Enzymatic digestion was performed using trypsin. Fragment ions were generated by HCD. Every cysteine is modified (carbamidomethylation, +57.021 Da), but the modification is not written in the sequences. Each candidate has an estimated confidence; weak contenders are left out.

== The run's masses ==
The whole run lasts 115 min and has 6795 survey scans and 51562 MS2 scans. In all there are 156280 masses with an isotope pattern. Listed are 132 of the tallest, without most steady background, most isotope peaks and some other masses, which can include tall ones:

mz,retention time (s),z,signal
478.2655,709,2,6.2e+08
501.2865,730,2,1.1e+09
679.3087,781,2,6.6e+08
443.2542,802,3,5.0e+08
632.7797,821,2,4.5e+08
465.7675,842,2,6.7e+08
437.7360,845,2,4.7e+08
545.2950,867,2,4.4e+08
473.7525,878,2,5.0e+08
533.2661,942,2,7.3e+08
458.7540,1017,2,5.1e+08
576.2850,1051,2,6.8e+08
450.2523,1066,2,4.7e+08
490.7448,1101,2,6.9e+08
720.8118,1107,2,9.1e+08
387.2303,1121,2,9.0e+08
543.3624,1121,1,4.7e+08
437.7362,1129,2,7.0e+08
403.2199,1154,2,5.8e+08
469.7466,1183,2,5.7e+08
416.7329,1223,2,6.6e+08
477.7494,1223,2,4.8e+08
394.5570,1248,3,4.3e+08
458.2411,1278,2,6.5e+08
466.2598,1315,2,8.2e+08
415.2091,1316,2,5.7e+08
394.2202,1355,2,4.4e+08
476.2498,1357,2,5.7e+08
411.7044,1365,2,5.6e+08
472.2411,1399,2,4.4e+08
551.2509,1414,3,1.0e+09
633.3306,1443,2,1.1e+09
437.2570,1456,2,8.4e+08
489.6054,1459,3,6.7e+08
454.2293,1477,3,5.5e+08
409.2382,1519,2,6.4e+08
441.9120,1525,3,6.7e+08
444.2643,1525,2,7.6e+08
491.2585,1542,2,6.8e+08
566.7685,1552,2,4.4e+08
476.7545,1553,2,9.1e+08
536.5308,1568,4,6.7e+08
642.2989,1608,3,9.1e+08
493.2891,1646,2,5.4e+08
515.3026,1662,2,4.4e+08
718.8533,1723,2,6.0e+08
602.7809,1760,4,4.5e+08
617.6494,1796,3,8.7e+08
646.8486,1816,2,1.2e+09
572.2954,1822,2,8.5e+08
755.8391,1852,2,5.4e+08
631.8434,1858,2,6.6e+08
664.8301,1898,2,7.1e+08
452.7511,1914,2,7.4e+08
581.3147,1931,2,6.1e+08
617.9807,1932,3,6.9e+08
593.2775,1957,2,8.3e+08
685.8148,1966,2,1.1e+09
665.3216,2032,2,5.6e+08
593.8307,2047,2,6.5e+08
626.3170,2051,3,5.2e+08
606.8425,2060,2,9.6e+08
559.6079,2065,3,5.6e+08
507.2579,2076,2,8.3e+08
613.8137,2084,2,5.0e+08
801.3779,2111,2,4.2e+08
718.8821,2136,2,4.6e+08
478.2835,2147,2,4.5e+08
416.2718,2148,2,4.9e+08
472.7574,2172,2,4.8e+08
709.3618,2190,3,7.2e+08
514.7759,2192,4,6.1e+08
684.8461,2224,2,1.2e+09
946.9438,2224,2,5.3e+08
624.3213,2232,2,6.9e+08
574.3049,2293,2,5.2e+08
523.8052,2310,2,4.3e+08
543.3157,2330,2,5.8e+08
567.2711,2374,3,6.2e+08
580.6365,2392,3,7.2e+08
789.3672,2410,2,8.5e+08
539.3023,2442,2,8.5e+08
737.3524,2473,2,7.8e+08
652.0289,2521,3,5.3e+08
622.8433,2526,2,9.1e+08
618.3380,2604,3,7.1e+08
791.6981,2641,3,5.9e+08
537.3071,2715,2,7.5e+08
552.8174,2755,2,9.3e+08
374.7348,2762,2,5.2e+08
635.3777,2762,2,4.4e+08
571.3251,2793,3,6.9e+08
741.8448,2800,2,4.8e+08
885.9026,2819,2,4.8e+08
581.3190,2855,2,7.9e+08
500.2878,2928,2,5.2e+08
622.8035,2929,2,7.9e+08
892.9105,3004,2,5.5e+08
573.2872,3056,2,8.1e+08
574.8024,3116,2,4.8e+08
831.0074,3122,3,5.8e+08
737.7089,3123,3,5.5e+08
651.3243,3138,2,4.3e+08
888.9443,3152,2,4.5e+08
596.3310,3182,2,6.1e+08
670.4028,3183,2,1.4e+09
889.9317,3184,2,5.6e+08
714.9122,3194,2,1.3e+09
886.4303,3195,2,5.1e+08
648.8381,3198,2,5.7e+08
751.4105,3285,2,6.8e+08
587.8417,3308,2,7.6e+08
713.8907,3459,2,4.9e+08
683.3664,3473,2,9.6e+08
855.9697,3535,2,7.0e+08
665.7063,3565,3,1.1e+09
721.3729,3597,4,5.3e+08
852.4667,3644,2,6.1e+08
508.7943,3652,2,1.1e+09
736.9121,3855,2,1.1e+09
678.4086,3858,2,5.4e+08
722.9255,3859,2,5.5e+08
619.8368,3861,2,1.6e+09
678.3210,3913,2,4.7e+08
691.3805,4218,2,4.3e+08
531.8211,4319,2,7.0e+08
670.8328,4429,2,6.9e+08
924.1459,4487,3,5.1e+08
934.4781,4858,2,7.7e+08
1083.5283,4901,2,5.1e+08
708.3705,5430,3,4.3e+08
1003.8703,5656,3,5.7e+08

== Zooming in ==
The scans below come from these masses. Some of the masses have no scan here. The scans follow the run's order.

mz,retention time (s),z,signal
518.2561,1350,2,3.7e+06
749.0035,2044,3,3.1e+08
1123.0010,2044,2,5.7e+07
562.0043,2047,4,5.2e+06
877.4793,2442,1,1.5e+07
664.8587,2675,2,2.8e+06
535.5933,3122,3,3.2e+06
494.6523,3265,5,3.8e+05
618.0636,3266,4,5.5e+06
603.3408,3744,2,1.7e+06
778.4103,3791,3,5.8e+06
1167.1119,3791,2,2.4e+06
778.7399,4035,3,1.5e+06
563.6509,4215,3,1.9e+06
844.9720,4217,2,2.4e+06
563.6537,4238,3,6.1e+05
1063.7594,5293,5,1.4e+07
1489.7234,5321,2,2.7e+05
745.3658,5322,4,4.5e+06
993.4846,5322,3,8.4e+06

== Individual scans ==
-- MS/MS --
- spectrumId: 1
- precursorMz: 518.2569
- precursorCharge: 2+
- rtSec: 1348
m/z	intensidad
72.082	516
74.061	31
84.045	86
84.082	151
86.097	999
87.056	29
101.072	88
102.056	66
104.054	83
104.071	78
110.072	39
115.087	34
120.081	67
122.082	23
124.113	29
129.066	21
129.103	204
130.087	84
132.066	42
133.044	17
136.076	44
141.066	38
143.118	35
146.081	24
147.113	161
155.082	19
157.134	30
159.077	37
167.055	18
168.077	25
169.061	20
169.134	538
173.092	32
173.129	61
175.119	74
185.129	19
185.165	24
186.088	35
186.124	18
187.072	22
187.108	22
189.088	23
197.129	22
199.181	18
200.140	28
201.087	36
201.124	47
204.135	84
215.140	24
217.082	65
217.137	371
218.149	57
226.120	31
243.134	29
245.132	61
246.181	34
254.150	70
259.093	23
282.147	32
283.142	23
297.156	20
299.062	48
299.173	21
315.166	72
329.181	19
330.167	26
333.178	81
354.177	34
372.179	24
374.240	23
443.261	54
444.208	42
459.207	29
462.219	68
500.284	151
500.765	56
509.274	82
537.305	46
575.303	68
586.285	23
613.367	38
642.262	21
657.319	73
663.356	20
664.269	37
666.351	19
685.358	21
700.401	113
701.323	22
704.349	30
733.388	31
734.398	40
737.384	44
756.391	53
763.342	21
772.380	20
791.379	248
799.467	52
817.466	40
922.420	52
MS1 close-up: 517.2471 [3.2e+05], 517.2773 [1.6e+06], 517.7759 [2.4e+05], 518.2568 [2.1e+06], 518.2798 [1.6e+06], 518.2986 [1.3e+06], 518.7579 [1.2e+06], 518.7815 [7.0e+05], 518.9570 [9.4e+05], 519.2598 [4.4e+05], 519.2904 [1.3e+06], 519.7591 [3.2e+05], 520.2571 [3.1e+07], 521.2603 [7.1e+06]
Proposed peptide: LMSEIEEGK
Estimated confidence: very strong
Runners-up: none
Fragment assignments:
- immonium E-H2O, 84.045
- immonium K-NH3, 84.082
- immonium L/I, 86.097
- immonium E, 102.056
- immonium M, 104.054
- y1-H2O, 129.103
- y1-NH3, 130.087
- y1, 147.113
- y2-H2O, 186.124
- y2-NH3, 187.108
- y2, 204.135
- a2, 217.137
- b2, 245.132
- y3-H2O, 315.166
- int SEI, 330.167
- y3, 333.178
- int EIE, 372.179
- y4-H2O, 444.208
- int SEIE, 459.207
- y4, 462.219
- y5, 575.303
- y6, 704.349
- y7, 791.379
- y8, 922.420
Looks chimeric with: AKEEQAVVSLGPQAK, 3+, precursor 518.96. Ions: b2 200.140, y2 218.149, b3 329.181, y4 443.261, y5 500.284, b5 586.285, y6 613.367, b6 657.319, y7 700.401, b7 756.391, y8 799.467

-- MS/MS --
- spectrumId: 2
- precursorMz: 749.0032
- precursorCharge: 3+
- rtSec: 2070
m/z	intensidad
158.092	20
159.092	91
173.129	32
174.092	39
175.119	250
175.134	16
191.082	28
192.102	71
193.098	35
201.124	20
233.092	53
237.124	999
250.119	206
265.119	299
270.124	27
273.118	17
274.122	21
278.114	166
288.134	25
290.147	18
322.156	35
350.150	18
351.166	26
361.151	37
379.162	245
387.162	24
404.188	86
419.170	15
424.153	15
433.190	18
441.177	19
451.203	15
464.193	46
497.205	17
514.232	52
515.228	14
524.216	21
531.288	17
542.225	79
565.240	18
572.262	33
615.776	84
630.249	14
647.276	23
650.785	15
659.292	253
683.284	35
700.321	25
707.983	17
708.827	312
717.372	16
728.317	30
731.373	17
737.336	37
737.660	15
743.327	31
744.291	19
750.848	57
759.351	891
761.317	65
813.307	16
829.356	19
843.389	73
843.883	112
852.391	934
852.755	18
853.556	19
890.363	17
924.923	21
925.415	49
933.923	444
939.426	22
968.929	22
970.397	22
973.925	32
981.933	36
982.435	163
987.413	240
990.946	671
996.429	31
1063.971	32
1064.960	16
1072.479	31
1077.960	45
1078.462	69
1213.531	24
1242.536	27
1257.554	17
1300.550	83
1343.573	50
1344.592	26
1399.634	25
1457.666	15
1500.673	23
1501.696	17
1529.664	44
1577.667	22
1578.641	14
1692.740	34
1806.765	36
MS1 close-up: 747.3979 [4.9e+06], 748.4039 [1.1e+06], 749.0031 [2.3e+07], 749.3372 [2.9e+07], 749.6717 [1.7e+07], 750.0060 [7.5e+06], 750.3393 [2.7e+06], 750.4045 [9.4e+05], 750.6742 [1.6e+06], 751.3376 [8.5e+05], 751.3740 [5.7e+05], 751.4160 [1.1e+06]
Proposed peptide: TYNYWTVSSRPENNENDR
Estimated confidence: very strong
Runners-up: none
Fragment assignments:
- y1-NH3, 158.092
- immonium W, 159.092
- int TV-CO, 173.129
- y1, 175.119
- int TV, 201.124
- a2, 237.124
- int YN-CO, 250.119
- b2, 265.119
- int WT-H2O, 270.124
- y2-NH3, 273.118
- int YN, 278.114
- int WT, 288.134
- y2, 290.147
- int YW-CO, 322.156
- int YW, 350.150
- a3, 351.166
- b3-H2O, 361.151
- b3, 379.162
- y3-NH3, 387.162
- y3, 404.188
- int YNY, 441.177
- int NYW, 464.193
- a4, 514.232
- b4-H2O, 524.216
- b4, 542.225
- int NYWT, 565.240
- y9++, 572.262
- y10++, 615.776
- y5-NH3, 630.249
- y5, 647.276
- y11-NH3++, 650.785
- y11++, 659.292
- y12-NH3++, 700.321
- y12++, 708.827
- parent-NH3+++, 743.327
- y6-NH3, 744.291
- y13++, 759.351
- y6, 761.317
- b6, 829.356
- y14-H2O++, 843.389
- y14-NH3++, 843.883
- y14++, 852.391
- y7, 890.363
- y15-H2O++, 924.923
- y15-NH3++, 925.415
- y15++, 933.923
- y16-H2O++, 981.933
- y16-NH3++, 982.435
- y8, 987.413
- y16++, 990.946
- y17-NH3++, 1063.971
- y17++, 1072.479
- y10-NH3, 1213.531
- y11-NH3, 1300.550
- y12-NH3, 1399.634
- y13-NH3, 1500.673

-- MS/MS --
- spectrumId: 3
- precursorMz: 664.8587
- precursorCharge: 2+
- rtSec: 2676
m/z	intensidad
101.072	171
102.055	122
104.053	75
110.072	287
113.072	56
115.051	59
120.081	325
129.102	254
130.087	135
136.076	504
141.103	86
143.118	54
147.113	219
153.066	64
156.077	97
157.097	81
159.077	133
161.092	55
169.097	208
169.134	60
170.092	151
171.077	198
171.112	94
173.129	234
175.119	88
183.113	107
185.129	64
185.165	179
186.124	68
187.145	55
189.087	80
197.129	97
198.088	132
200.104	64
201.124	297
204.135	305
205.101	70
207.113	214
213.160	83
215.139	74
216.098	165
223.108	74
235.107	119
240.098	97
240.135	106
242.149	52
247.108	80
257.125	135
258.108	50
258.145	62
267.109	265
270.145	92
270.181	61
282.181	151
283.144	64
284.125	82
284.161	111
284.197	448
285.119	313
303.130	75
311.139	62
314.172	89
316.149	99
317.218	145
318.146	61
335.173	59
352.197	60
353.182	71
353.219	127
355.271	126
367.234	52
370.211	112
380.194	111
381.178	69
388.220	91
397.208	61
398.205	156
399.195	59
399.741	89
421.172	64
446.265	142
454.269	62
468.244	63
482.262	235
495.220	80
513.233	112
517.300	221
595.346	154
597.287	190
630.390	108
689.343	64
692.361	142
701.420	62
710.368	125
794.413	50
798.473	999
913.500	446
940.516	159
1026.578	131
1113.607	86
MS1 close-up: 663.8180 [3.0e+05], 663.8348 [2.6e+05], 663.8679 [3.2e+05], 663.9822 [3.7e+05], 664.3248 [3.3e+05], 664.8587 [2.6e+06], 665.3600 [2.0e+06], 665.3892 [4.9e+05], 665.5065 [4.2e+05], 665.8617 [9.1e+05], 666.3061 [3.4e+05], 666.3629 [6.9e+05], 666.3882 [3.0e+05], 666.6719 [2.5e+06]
Proposed peptide: GGTSLDPALAEIGK
Estimated confidence: very strong
Runners-up: none
Fragment assignments:
- immonium E, 102.055
- b2, 115.051
- y1-H2O, 129.102
- y1-NH3, 130.087
- y1, 147.113
- y2-H2O, 186.124
- b3-H2O, 198.088
- y2, 204.135
- b3, 216.098
- int PAL, 282.181
- int DPA, 284.125
- b4-H2O, 285.119
- b4, 303.130
- int LAE, 314.172
- int SLD, 316.149
- y3, 317.218
- int PALA, 353.219
- int LDPA, 397.208
- b5-H2O, 398.205
- y8++, 399.741
- y4, 446.265
- int PALAE, 482.262
- b6-H2O, 513.233
- y5, 517.300
- int PALAEI, 595.346
- y7, 701.420
- b9-H2O, 794.413
- y8, 798.473
- y9, 913.500
- y10, 1026.578
- y11, 1113.607

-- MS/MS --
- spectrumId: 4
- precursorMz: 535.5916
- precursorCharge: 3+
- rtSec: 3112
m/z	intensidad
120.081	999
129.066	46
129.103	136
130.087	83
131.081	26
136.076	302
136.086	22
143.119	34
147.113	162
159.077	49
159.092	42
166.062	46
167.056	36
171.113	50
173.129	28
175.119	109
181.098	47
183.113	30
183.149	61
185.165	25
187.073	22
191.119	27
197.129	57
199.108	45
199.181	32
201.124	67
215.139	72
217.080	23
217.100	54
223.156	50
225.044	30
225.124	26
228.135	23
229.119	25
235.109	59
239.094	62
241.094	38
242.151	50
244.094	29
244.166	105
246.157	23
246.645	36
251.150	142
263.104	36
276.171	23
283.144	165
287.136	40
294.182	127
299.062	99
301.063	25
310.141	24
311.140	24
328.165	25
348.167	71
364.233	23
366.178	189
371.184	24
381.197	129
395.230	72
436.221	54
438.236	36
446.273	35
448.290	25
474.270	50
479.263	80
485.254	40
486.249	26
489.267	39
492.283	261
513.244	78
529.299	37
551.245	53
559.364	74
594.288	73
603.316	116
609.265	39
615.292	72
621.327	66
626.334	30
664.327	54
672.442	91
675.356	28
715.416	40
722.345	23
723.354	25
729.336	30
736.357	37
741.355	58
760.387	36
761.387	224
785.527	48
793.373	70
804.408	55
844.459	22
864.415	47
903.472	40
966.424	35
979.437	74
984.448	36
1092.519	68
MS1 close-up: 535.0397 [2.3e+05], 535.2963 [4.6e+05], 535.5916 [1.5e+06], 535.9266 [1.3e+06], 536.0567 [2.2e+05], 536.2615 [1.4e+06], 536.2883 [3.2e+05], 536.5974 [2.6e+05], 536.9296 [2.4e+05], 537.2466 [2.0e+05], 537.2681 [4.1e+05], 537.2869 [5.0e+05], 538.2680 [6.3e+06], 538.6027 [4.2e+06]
Proposed peptide: FDIHLDAGDEPTFK
Estimated confidence: very strong
Runners-up: none
Fragment assignments:
- immonium F, 120.081
- y1-H2O, 129.103
- y1-NH3, 130.087
- y1, 147.113
- a2, 235.109
- int DAG, 244.094
- y4++, 246.645
- b2, 263.104
- y2-H2O, 276.171
- y2, 294.182
- int IHL, 364.233
- int DIH, 366.178
- b6++, 371.184
- y3, 395.230
- y4-H2O, 474.270
- int DIHL, 479.263
- a4, 485.254
- y4, 492.283
- b4, 513.244
- y5-H2O, 603.316
- y11++, 615.292
- y5, 621.327
- b5, 626.334
- b6-H2O, 723.354
- y13++, 729.336
- y6, 736.357
- b6, 741.355
- y7, 793.373
- y8, 864.415
- b9-H2O, 966.424
- y9, 979.437
- b9, 984.448
- y10, 1092.519

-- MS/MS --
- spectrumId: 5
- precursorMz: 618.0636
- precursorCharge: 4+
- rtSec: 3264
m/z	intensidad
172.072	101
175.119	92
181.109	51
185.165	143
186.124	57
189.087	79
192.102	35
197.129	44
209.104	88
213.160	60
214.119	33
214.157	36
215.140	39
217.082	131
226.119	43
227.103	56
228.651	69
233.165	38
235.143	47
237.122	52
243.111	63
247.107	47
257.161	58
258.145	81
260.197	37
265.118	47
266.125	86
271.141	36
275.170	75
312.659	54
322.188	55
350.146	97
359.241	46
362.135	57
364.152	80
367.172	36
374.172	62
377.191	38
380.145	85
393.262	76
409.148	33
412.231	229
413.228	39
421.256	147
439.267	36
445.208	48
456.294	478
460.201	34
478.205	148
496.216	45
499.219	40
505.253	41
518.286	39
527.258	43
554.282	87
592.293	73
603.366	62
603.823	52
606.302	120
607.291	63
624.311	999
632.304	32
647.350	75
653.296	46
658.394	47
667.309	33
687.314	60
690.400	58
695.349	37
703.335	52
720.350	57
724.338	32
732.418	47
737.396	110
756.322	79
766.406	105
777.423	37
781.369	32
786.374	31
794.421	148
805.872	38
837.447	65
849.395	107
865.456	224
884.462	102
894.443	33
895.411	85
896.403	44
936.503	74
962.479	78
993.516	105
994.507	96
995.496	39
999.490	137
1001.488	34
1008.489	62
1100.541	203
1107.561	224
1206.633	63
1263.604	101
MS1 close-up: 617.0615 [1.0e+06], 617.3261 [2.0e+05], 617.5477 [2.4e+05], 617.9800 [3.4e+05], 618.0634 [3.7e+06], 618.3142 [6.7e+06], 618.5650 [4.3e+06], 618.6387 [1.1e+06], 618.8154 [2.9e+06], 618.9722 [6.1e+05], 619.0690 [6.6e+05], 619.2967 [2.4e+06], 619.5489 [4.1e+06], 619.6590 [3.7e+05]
Proposed peptide: VLAHPEFAAGNVYTDFIPDHQK
Estimated confidence: very strong
Runners-up: none
Fragment assignments:
- int GN, 172.072
- int AH-CO, 181.109
- a2, 185.165
- int NV-CO, 186.124
- int AH, 209.104
- b2, 213.160
- int NV, 214.119
- int PE, 227.103
- int YT-CO, 237.122
- int AGN, 243.111
- int YT-H2O, 247.107
- y2-H2O, 257.161
- y2-NH3, 258.145
- int YT, 265.118
- int HQ, 266.125
- int GNV, 271.141
- y2, 275.170
- y5++, 312.659
- int LAH, 322.188
- int PDH, 350.146
- int YTD-H2O, 362.135
- int TDF, 364.152
- int PEF, 374.172
- int YTD, 380.145
- a4, 393.262
- y3, 412.231
- b4, 421.256
- int PEFA, 445.208
- int PDHQ, 478.205
- y4, 527.258
- b11++, 554.282
- b12++, 603.823
- y5-H2O, 606.302
- y5-NH3, 607.291
- y5, 624.311
- y10++, 632.304
- b6, 647.350
- y6, 737.396
- b7, 794.421
- b8, 865.456
- y7, 884.462
- b9, 936.503
- b10, 993.516
- y8, 999.490
- y9, 1100.541
- b11, 1107.561
- b12, 1206.633
- y10, 1263.604
Looks chimeric with: SEITFNAQLEQSTEQK, 3+, precursor 618.30. Ions: b2 217.082, y5 592.293, y6 720.350, y7 849.395, y8 962.479

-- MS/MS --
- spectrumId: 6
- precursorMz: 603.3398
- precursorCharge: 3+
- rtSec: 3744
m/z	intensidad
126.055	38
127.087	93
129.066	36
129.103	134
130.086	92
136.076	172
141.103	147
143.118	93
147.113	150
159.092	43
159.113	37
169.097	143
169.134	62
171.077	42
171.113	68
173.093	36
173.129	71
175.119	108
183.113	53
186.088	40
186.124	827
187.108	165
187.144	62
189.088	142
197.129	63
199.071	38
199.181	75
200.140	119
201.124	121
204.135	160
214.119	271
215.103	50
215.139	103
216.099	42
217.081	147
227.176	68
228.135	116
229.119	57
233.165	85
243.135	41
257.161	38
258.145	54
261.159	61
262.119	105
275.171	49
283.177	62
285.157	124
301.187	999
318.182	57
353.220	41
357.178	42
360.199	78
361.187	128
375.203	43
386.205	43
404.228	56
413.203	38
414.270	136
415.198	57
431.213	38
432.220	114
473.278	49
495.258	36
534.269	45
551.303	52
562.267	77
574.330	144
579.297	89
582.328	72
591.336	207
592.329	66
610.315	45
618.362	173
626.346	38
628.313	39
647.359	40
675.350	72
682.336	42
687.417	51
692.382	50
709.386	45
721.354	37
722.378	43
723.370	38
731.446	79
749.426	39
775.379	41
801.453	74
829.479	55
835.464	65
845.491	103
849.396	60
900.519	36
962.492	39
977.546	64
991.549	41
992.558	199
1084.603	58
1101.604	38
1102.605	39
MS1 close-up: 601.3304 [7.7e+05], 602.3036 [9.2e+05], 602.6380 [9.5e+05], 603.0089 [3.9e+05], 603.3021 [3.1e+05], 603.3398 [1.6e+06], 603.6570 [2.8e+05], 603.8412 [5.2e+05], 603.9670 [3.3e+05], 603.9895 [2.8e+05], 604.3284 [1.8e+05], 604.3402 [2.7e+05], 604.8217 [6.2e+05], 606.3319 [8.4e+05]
Proposed peptide: GLNIEVPPSVNLTIGQR isolated at M+1
Estimated confidence: strong
Runners-up: none
Fragment assignments:
- a2, 143.118
- b2, 171.113
- y1, 175.119
- a3, 257.161
- b3, 285.157
- y3, 360.199
- y4, 473.278
- y5, 574.330
- y11-H2O++, 582.328
- y11++, 591.336
- b6, 626.346
- y6, 687.417
- y7, 801.453
- y8, 900.519
- y10, 1084.603
- b11-H2O, 1102.605

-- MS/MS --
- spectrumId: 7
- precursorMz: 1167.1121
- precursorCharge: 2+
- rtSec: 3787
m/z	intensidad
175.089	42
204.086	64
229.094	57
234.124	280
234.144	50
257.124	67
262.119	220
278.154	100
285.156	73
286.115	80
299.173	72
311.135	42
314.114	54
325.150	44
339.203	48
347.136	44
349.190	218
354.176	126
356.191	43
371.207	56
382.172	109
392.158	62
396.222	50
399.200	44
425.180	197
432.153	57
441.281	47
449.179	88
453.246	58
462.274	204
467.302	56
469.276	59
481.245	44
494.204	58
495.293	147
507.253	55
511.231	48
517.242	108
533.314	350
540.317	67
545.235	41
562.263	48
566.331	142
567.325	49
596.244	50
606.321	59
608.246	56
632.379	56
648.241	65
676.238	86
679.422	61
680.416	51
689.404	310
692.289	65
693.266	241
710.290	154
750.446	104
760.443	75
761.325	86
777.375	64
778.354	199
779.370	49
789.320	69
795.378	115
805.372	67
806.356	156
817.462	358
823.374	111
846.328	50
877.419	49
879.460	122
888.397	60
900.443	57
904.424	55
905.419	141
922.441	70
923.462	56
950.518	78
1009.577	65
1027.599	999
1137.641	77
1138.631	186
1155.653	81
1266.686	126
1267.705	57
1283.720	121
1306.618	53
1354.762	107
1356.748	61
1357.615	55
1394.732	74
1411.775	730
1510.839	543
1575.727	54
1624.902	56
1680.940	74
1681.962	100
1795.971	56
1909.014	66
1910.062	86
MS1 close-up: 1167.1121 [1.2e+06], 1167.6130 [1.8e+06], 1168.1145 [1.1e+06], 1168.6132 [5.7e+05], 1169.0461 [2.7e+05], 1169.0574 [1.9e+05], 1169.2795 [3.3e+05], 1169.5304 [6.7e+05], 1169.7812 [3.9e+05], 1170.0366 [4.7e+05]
Proposed peptide: NFYGGNGIVGAQQPLGAGVALAMK
Estimated confidence: very strong
Runners-up: none
Fragment assignments:
- int GGN, 229.094
- a2, 234.124
- int QQ, 257.124
- b2, 262.119
- y2, 278.154
- int NGI, 285.156
- int GGNG, 286.115
- int LGAG, 299.173
- int QPL, 339.203
- y3, 349.190
- int QQP, 354.176
- int VGAQ, 356.191
- int YGGN, 392.158
- int QPLG, 396.222
- b3, 425.180
- y4, 462.274
- int PLGAGV, 495.293
- y5, 533.314
- y6, 632.379
- y7, 689.404
- b7-H2O, 692.289
- b7-NH3, 693.266
- b7, 710.290
- y8, 760.443
- a8, 795.378
- b8-H2O, 805.372
- b8-NH3, 806.356
- y9, 817.462
- b8, 823.374
- b9-H2O, 904.424
- b9-NH3, 905.419
- b9, 922.441
- y11, 1027.599
- y12-NH3, 1138.631
- y12, 1155.653
- y13-NH3, 1266.686
- y13, 1283.720
- b13, 1306.618
- y14, 1354.762
- y15-NH3, 1394.732
- y15, 1411.775
- y16, 1510.839
- y18, 1680.940
- y21, 1909.014

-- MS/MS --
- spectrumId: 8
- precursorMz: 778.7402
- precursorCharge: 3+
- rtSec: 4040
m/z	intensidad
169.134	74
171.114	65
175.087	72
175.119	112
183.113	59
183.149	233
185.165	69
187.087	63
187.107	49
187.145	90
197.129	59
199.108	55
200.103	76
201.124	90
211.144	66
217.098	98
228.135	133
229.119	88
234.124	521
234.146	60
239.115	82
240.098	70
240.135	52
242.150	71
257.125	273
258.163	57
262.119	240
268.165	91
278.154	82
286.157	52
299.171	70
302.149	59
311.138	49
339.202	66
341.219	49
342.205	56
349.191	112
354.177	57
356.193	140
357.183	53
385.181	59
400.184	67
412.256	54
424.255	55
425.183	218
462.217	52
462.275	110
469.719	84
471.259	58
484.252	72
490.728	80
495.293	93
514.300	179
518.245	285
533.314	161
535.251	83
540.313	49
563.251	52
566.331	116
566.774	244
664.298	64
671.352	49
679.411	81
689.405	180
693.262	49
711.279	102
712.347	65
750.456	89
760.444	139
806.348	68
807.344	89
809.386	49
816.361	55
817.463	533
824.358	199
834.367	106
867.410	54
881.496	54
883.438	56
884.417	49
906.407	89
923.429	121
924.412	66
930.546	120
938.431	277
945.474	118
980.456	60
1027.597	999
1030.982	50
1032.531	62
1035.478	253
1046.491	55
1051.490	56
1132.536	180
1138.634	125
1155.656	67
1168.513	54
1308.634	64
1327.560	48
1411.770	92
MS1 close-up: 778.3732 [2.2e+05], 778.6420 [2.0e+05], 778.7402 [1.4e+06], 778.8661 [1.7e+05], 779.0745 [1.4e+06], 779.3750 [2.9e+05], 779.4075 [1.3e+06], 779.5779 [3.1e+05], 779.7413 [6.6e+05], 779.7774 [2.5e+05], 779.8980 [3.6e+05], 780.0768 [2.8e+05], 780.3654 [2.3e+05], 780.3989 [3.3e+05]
Relative to scan 7, this peptide measures about 0.99 Da heavier. Recurring here: scan 7's y4, y5, y7, y8, y9, y11, y12 and y15. Moved by the same mass: that scan's b7 to 711.279, b8 to 824.358, b9 to 923.429.
Proposed peptide: NFYGGN[Deamidated]GIVGAQQPLGAGVALAMK
Estimated confidence: strong
Runners-up: none
Fragment assignments:
- int GI, 171.114
- int PL-CO, 183.149
- int AQ, 200.103
- int PL, 211.144
- int VGA, 228.135
- a2, 234.124
- int LGA, 242.150
- int QQ, 257.125
- b2, 262.119
- int PLG, 268.165
- y2, 278.154
- int LGAG, 299.171
- int FY, 311.138
- int QPL, 339.202
- int IVGA, 341.219
- y3, 349.191
- int QQP, 354.177
- int VGAQ, 356.193
- int GAQQ, 385.181
- b3, 425.183
- y4, 462.275
- int PLGAGV, 495.293
- y11++, 514.300
- y5, 533.314
- y7, 689.405
- b7-H2O, 693.262
- b7, 711.279
- y8, 760.444
- b8-H2O, 806.348
- y9, 817.463
- b8, 824.358
- b9-NH3, 906.407
- b9, 923.429
- y10, 930.546
- b10, 980.456
- y11, 1027.597
- b11, 1051.490
- y12-NH3, 1138.634
- y12, 1155.656
- y15, 1411.770

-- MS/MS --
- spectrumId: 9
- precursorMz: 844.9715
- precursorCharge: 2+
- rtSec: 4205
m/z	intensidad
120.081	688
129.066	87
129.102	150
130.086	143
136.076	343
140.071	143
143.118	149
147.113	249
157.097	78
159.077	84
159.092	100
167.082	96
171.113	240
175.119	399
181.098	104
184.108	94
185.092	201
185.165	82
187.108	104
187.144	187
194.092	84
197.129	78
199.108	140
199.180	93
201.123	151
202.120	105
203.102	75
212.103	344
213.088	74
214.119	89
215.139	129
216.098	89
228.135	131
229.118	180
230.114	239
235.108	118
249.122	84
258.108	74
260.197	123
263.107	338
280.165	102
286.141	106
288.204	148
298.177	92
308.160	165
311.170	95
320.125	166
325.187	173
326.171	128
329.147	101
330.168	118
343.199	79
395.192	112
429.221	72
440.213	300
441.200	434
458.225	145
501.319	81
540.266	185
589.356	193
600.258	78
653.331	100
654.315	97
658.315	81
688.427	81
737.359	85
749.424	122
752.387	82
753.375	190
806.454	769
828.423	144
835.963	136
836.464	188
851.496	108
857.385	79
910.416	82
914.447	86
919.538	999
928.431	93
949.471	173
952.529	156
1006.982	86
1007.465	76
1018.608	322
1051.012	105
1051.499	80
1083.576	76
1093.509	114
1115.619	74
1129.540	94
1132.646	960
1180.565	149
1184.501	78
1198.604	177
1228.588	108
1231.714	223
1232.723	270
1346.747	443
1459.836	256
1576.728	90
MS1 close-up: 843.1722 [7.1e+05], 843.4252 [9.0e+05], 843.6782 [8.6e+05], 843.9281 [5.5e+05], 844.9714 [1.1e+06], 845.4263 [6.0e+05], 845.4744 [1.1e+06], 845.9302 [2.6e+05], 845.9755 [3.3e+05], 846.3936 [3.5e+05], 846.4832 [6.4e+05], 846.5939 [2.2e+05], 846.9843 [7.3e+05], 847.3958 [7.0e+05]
Proposed peptide: QTIDVNVLGTFNVIR
Estimated confidence: very strong
Runners-up: none
Fragment assignments:
- immonium F, 120.081
- int GT, 159.077
- y1, 175.119
- int TI-CO, 187.144
- int TI-H2O, 197.129
- int ID-CO, 201.123
- a2, 202.120
- b2-H2O, 212.103
- b2-NH3, 213.088
- int VN, 214.119
- int TI, 215.139
- int ID, 229.118
- b2, 230.114
- int TF, 249.122
- y2, 288.204
- b3-H2O, 325.187
- b3-NH3, 326.171
- int DVN, 329.147
- int TID, 330.168
- b3, 343.199
- b4-H2O, 440.213
- b4-NH3, 441.200
- b4, 458.225
- y4, 501.319
- b5-NH3, 540.266
- b6-H2O, 653.331
- b6-NH3, 654.315
- b7-NH3, 753.375
- y7, 806.454
- parent-H2O++, 835.963
- parent-NH3++, 836.464
- y8, 919.538
- y9, 1018.608
- y10-NH3, 1115.619
- y10, 1132.646
- y11, 1231.714
- y11 isotope, 1232.723
- y12, 1346.747
- y13, 1459.836
Looks chimeric with: IGGTYDMTYVTLDIK, 2+, precursor 845.43. Ions: y1 147.113, b2 171.113, b3 228.135, y2 260.197, y5 589.356, y6 688.427, y9 1083.576, y10 1198.604

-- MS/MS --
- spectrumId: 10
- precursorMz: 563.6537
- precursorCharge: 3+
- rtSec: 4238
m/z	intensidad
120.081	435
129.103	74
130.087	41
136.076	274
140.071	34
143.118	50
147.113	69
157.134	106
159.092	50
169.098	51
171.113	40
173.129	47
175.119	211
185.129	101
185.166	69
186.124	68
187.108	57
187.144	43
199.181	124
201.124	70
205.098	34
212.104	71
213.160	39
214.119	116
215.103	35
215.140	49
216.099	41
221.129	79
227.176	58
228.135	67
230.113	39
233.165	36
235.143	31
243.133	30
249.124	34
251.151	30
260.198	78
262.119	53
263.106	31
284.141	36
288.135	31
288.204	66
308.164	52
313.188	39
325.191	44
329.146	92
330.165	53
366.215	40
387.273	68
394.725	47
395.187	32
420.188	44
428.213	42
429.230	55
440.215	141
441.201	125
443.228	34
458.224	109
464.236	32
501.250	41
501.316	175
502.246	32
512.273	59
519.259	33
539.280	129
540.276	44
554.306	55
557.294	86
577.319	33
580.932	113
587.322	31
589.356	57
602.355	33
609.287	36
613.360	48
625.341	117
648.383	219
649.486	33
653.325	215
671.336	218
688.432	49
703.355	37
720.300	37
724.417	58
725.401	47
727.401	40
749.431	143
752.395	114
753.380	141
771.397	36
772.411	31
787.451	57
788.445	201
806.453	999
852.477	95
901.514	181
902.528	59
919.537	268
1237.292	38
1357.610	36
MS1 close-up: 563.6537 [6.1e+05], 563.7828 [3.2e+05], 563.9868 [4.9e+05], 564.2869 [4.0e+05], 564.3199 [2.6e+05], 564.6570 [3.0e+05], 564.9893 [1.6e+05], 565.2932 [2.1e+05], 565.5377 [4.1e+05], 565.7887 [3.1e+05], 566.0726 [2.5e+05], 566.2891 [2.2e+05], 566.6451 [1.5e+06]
Same neutral mass as scan 9, at another charge. Shared peaks include that scan's b2, b4, y1, y2, y4, y7 and y8.
Proposed peptide: QTIDVNVLGTFNVIR
Estimated confidence: very strong
Runners-up: none
Fragment assignments:
- immonium F, 120.081
- int LG-CO, 143.118
- int LG, 171.113
- y1, 175.119
- int VL-CO, 185.166
- int VN-CO, 186.124
- int DV-CO, 187.108
- int TI-CO, 187.144
- b2-H2O, 212.104
- int VL, 213.160
- int VN, 214.119
- int DV, 215.103
- int TI, 215.140
- int TF-CO, 221.129
- b2, 230.113
- int TF, 249.124
- int FN, 262.119
- y2, 288.204
- int VNV, 313.188
- b3-H2O, 325.191
- int DVN, 329.146
- int TID, 330.165
- y6-H2O++, 366.215
- y3, 387.273
- y7-H2O++, 394.725
- int GTFN, 420.188
- int DVNV, 428.213
- b4-H2O, 440.215
- b4-NH3, 441.201
- b4, 458.224
- y4, 501.316
- b5-H2O, 539.280
- b5, 557.294
- y5, 648.383
- b6-H2O, 653.325
- b6, 671.336
- y6, 749.431
- b7-H2O, 752.395
- b7-NH3, 753.380
- y7-H2O, 788.445
- y7, 806.453
- y8, 919.537

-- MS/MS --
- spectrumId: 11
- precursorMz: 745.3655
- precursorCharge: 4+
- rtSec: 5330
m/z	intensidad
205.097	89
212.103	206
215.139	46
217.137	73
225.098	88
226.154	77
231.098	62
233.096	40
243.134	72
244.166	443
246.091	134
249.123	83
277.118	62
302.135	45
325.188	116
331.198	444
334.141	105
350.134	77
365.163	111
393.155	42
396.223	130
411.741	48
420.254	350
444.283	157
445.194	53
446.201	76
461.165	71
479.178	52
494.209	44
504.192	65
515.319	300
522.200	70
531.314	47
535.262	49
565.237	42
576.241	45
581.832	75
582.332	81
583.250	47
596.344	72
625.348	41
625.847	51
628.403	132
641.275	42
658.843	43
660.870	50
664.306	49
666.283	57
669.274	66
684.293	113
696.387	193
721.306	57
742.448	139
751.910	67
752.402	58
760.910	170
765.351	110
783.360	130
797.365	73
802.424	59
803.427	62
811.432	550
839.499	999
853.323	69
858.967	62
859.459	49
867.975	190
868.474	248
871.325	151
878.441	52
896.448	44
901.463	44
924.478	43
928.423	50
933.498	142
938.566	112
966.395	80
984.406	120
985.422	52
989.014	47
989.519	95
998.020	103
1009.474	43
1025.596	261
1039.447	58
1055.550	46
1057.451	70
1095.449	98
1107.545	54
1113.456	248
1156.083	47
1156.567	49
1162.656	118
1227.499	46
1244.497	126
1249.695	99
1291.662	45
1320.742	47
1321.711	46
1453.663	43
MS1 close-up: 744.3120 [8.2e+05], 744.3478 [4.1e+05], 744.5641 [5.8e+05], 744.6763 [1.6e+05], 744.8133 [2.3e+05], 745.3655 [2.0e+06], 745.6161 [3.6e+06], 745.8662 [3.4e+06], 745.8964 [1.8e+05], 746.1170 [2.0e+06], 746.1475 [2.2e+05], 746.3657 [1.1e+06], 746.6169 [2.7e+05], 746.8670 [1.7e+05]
Proposed peptide: GMGFEFSDIEMLTEAASHSVPNIAISPK
Estimated confidence: very strong
Runners-up: none
Fragment assignments:
- int GF, 205.097
- int PN, 212.103
- int LT, 215.139
- int SH, 225.098
- y2-H2O, 226.154
- int TE, 231.098
- int IE, 243.134
- y2, 244.166
- b3, 246.091
- int FE-CO, 249.123
- int FE, 277.118
- int TEA, 302.135
- int PNI, 325.188
- y3, 331.198
- int GFE, 334.141
- int FSD, 350.134
- a4, 365.163
- b4, 393.155
- int PNIA, 396.223
- y8-NH3++, 411.741
- y8++, 420.254
- y4, 444.283
- int SDIE, 445.194
- int EFSD, 479.178
- a5, 494.209
- b5-H2O, 504.192
- y5, 515.319
- b5, 522.200
- y11++, 581.832
- y11++ isotope, 582.332
- int PNIAIS, 596.344
- y12++, 625.348
- y12++ isotope, 625.847
- y6, 628.403
- a6, 641.275
- y13++, 660.870
- b6, 669.274
- y14++, 696.387
- y7, 742.448
- y15-H2O++, 751.910
- y15-NH3++, 752.402
- y15++, 760.910
- y16-H2O++, 802.424
- y16++, 811.432
- y8, 839.499
- b8-H2O, 853.323
- y17-H2O++, 858.967
- y17-NH3++, 859.459
- y17++, 867.975
- y17++ isotope, 868.474
- b8, 871.325
- y18-H2O++, 924.478
- y18++, 933.498
- y9, 938.566
- b9-H2O, 966.395
- b9, 984.406
- y19-H2O++, 989.014
- y19-H2O++ isotope, 989.519
- y19++, 998.020
- y10, 1025.596
- b10-H2O, 1095.449
- b10, 1113.456
- y11, 1162.656
- b11, 1244.497
- y12, 1249.695
- y13, 1320.742

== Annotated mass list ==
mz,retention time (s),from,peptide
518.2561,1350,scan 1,LMSEIEEGK
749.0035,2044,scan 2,TYNYWTVSSRPENNENDR
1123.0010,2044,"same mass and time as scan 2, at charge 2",TYNYWTVSSRPENNENDR
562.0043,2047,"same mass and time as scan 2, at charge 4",TYNYWTVSSRPENNENDR
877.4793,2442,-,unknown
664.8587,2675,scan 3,GGTSLDPALAEIGK
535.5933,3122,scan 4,FDIHLDAGDEPTFK
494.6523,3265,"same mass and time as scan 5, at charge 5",VLAHPEFAAGNVYTDFIPDHQK
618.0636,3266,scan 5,VLAHPEFAAGNVYTDFIPDHQK
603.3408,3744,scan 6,GLNIEVPPSVNLTIGQR isolated at M+1
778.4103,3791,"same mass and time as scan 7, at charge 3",NFYGGNGIVGAQQPLGAGVALAMK
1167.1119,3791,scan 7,NFYGGNGIVGAQQPLGAGVALAMK
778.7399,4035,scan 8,NFYGGN[Deamidated]GIVGAQQPLGAGVALAMK
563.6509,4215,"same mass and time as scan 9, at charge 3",QTIDVNVLGTFNVIR
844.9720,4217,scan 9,QTIDVNVLGTFNVIR
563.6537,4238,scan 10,QTIDVNVLGTFNVIR
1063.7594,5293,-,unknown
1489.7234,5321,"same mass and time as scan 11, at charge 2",GMGFEFSDIEMLTEAASHSVPNIAISPK
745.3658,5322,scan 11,GMGFEFSDIEMLTEAASHSVPNIAISPK
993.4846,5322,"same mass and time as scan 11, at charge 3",GMGFEFSDIEMLTEAASHSVPNIAISPK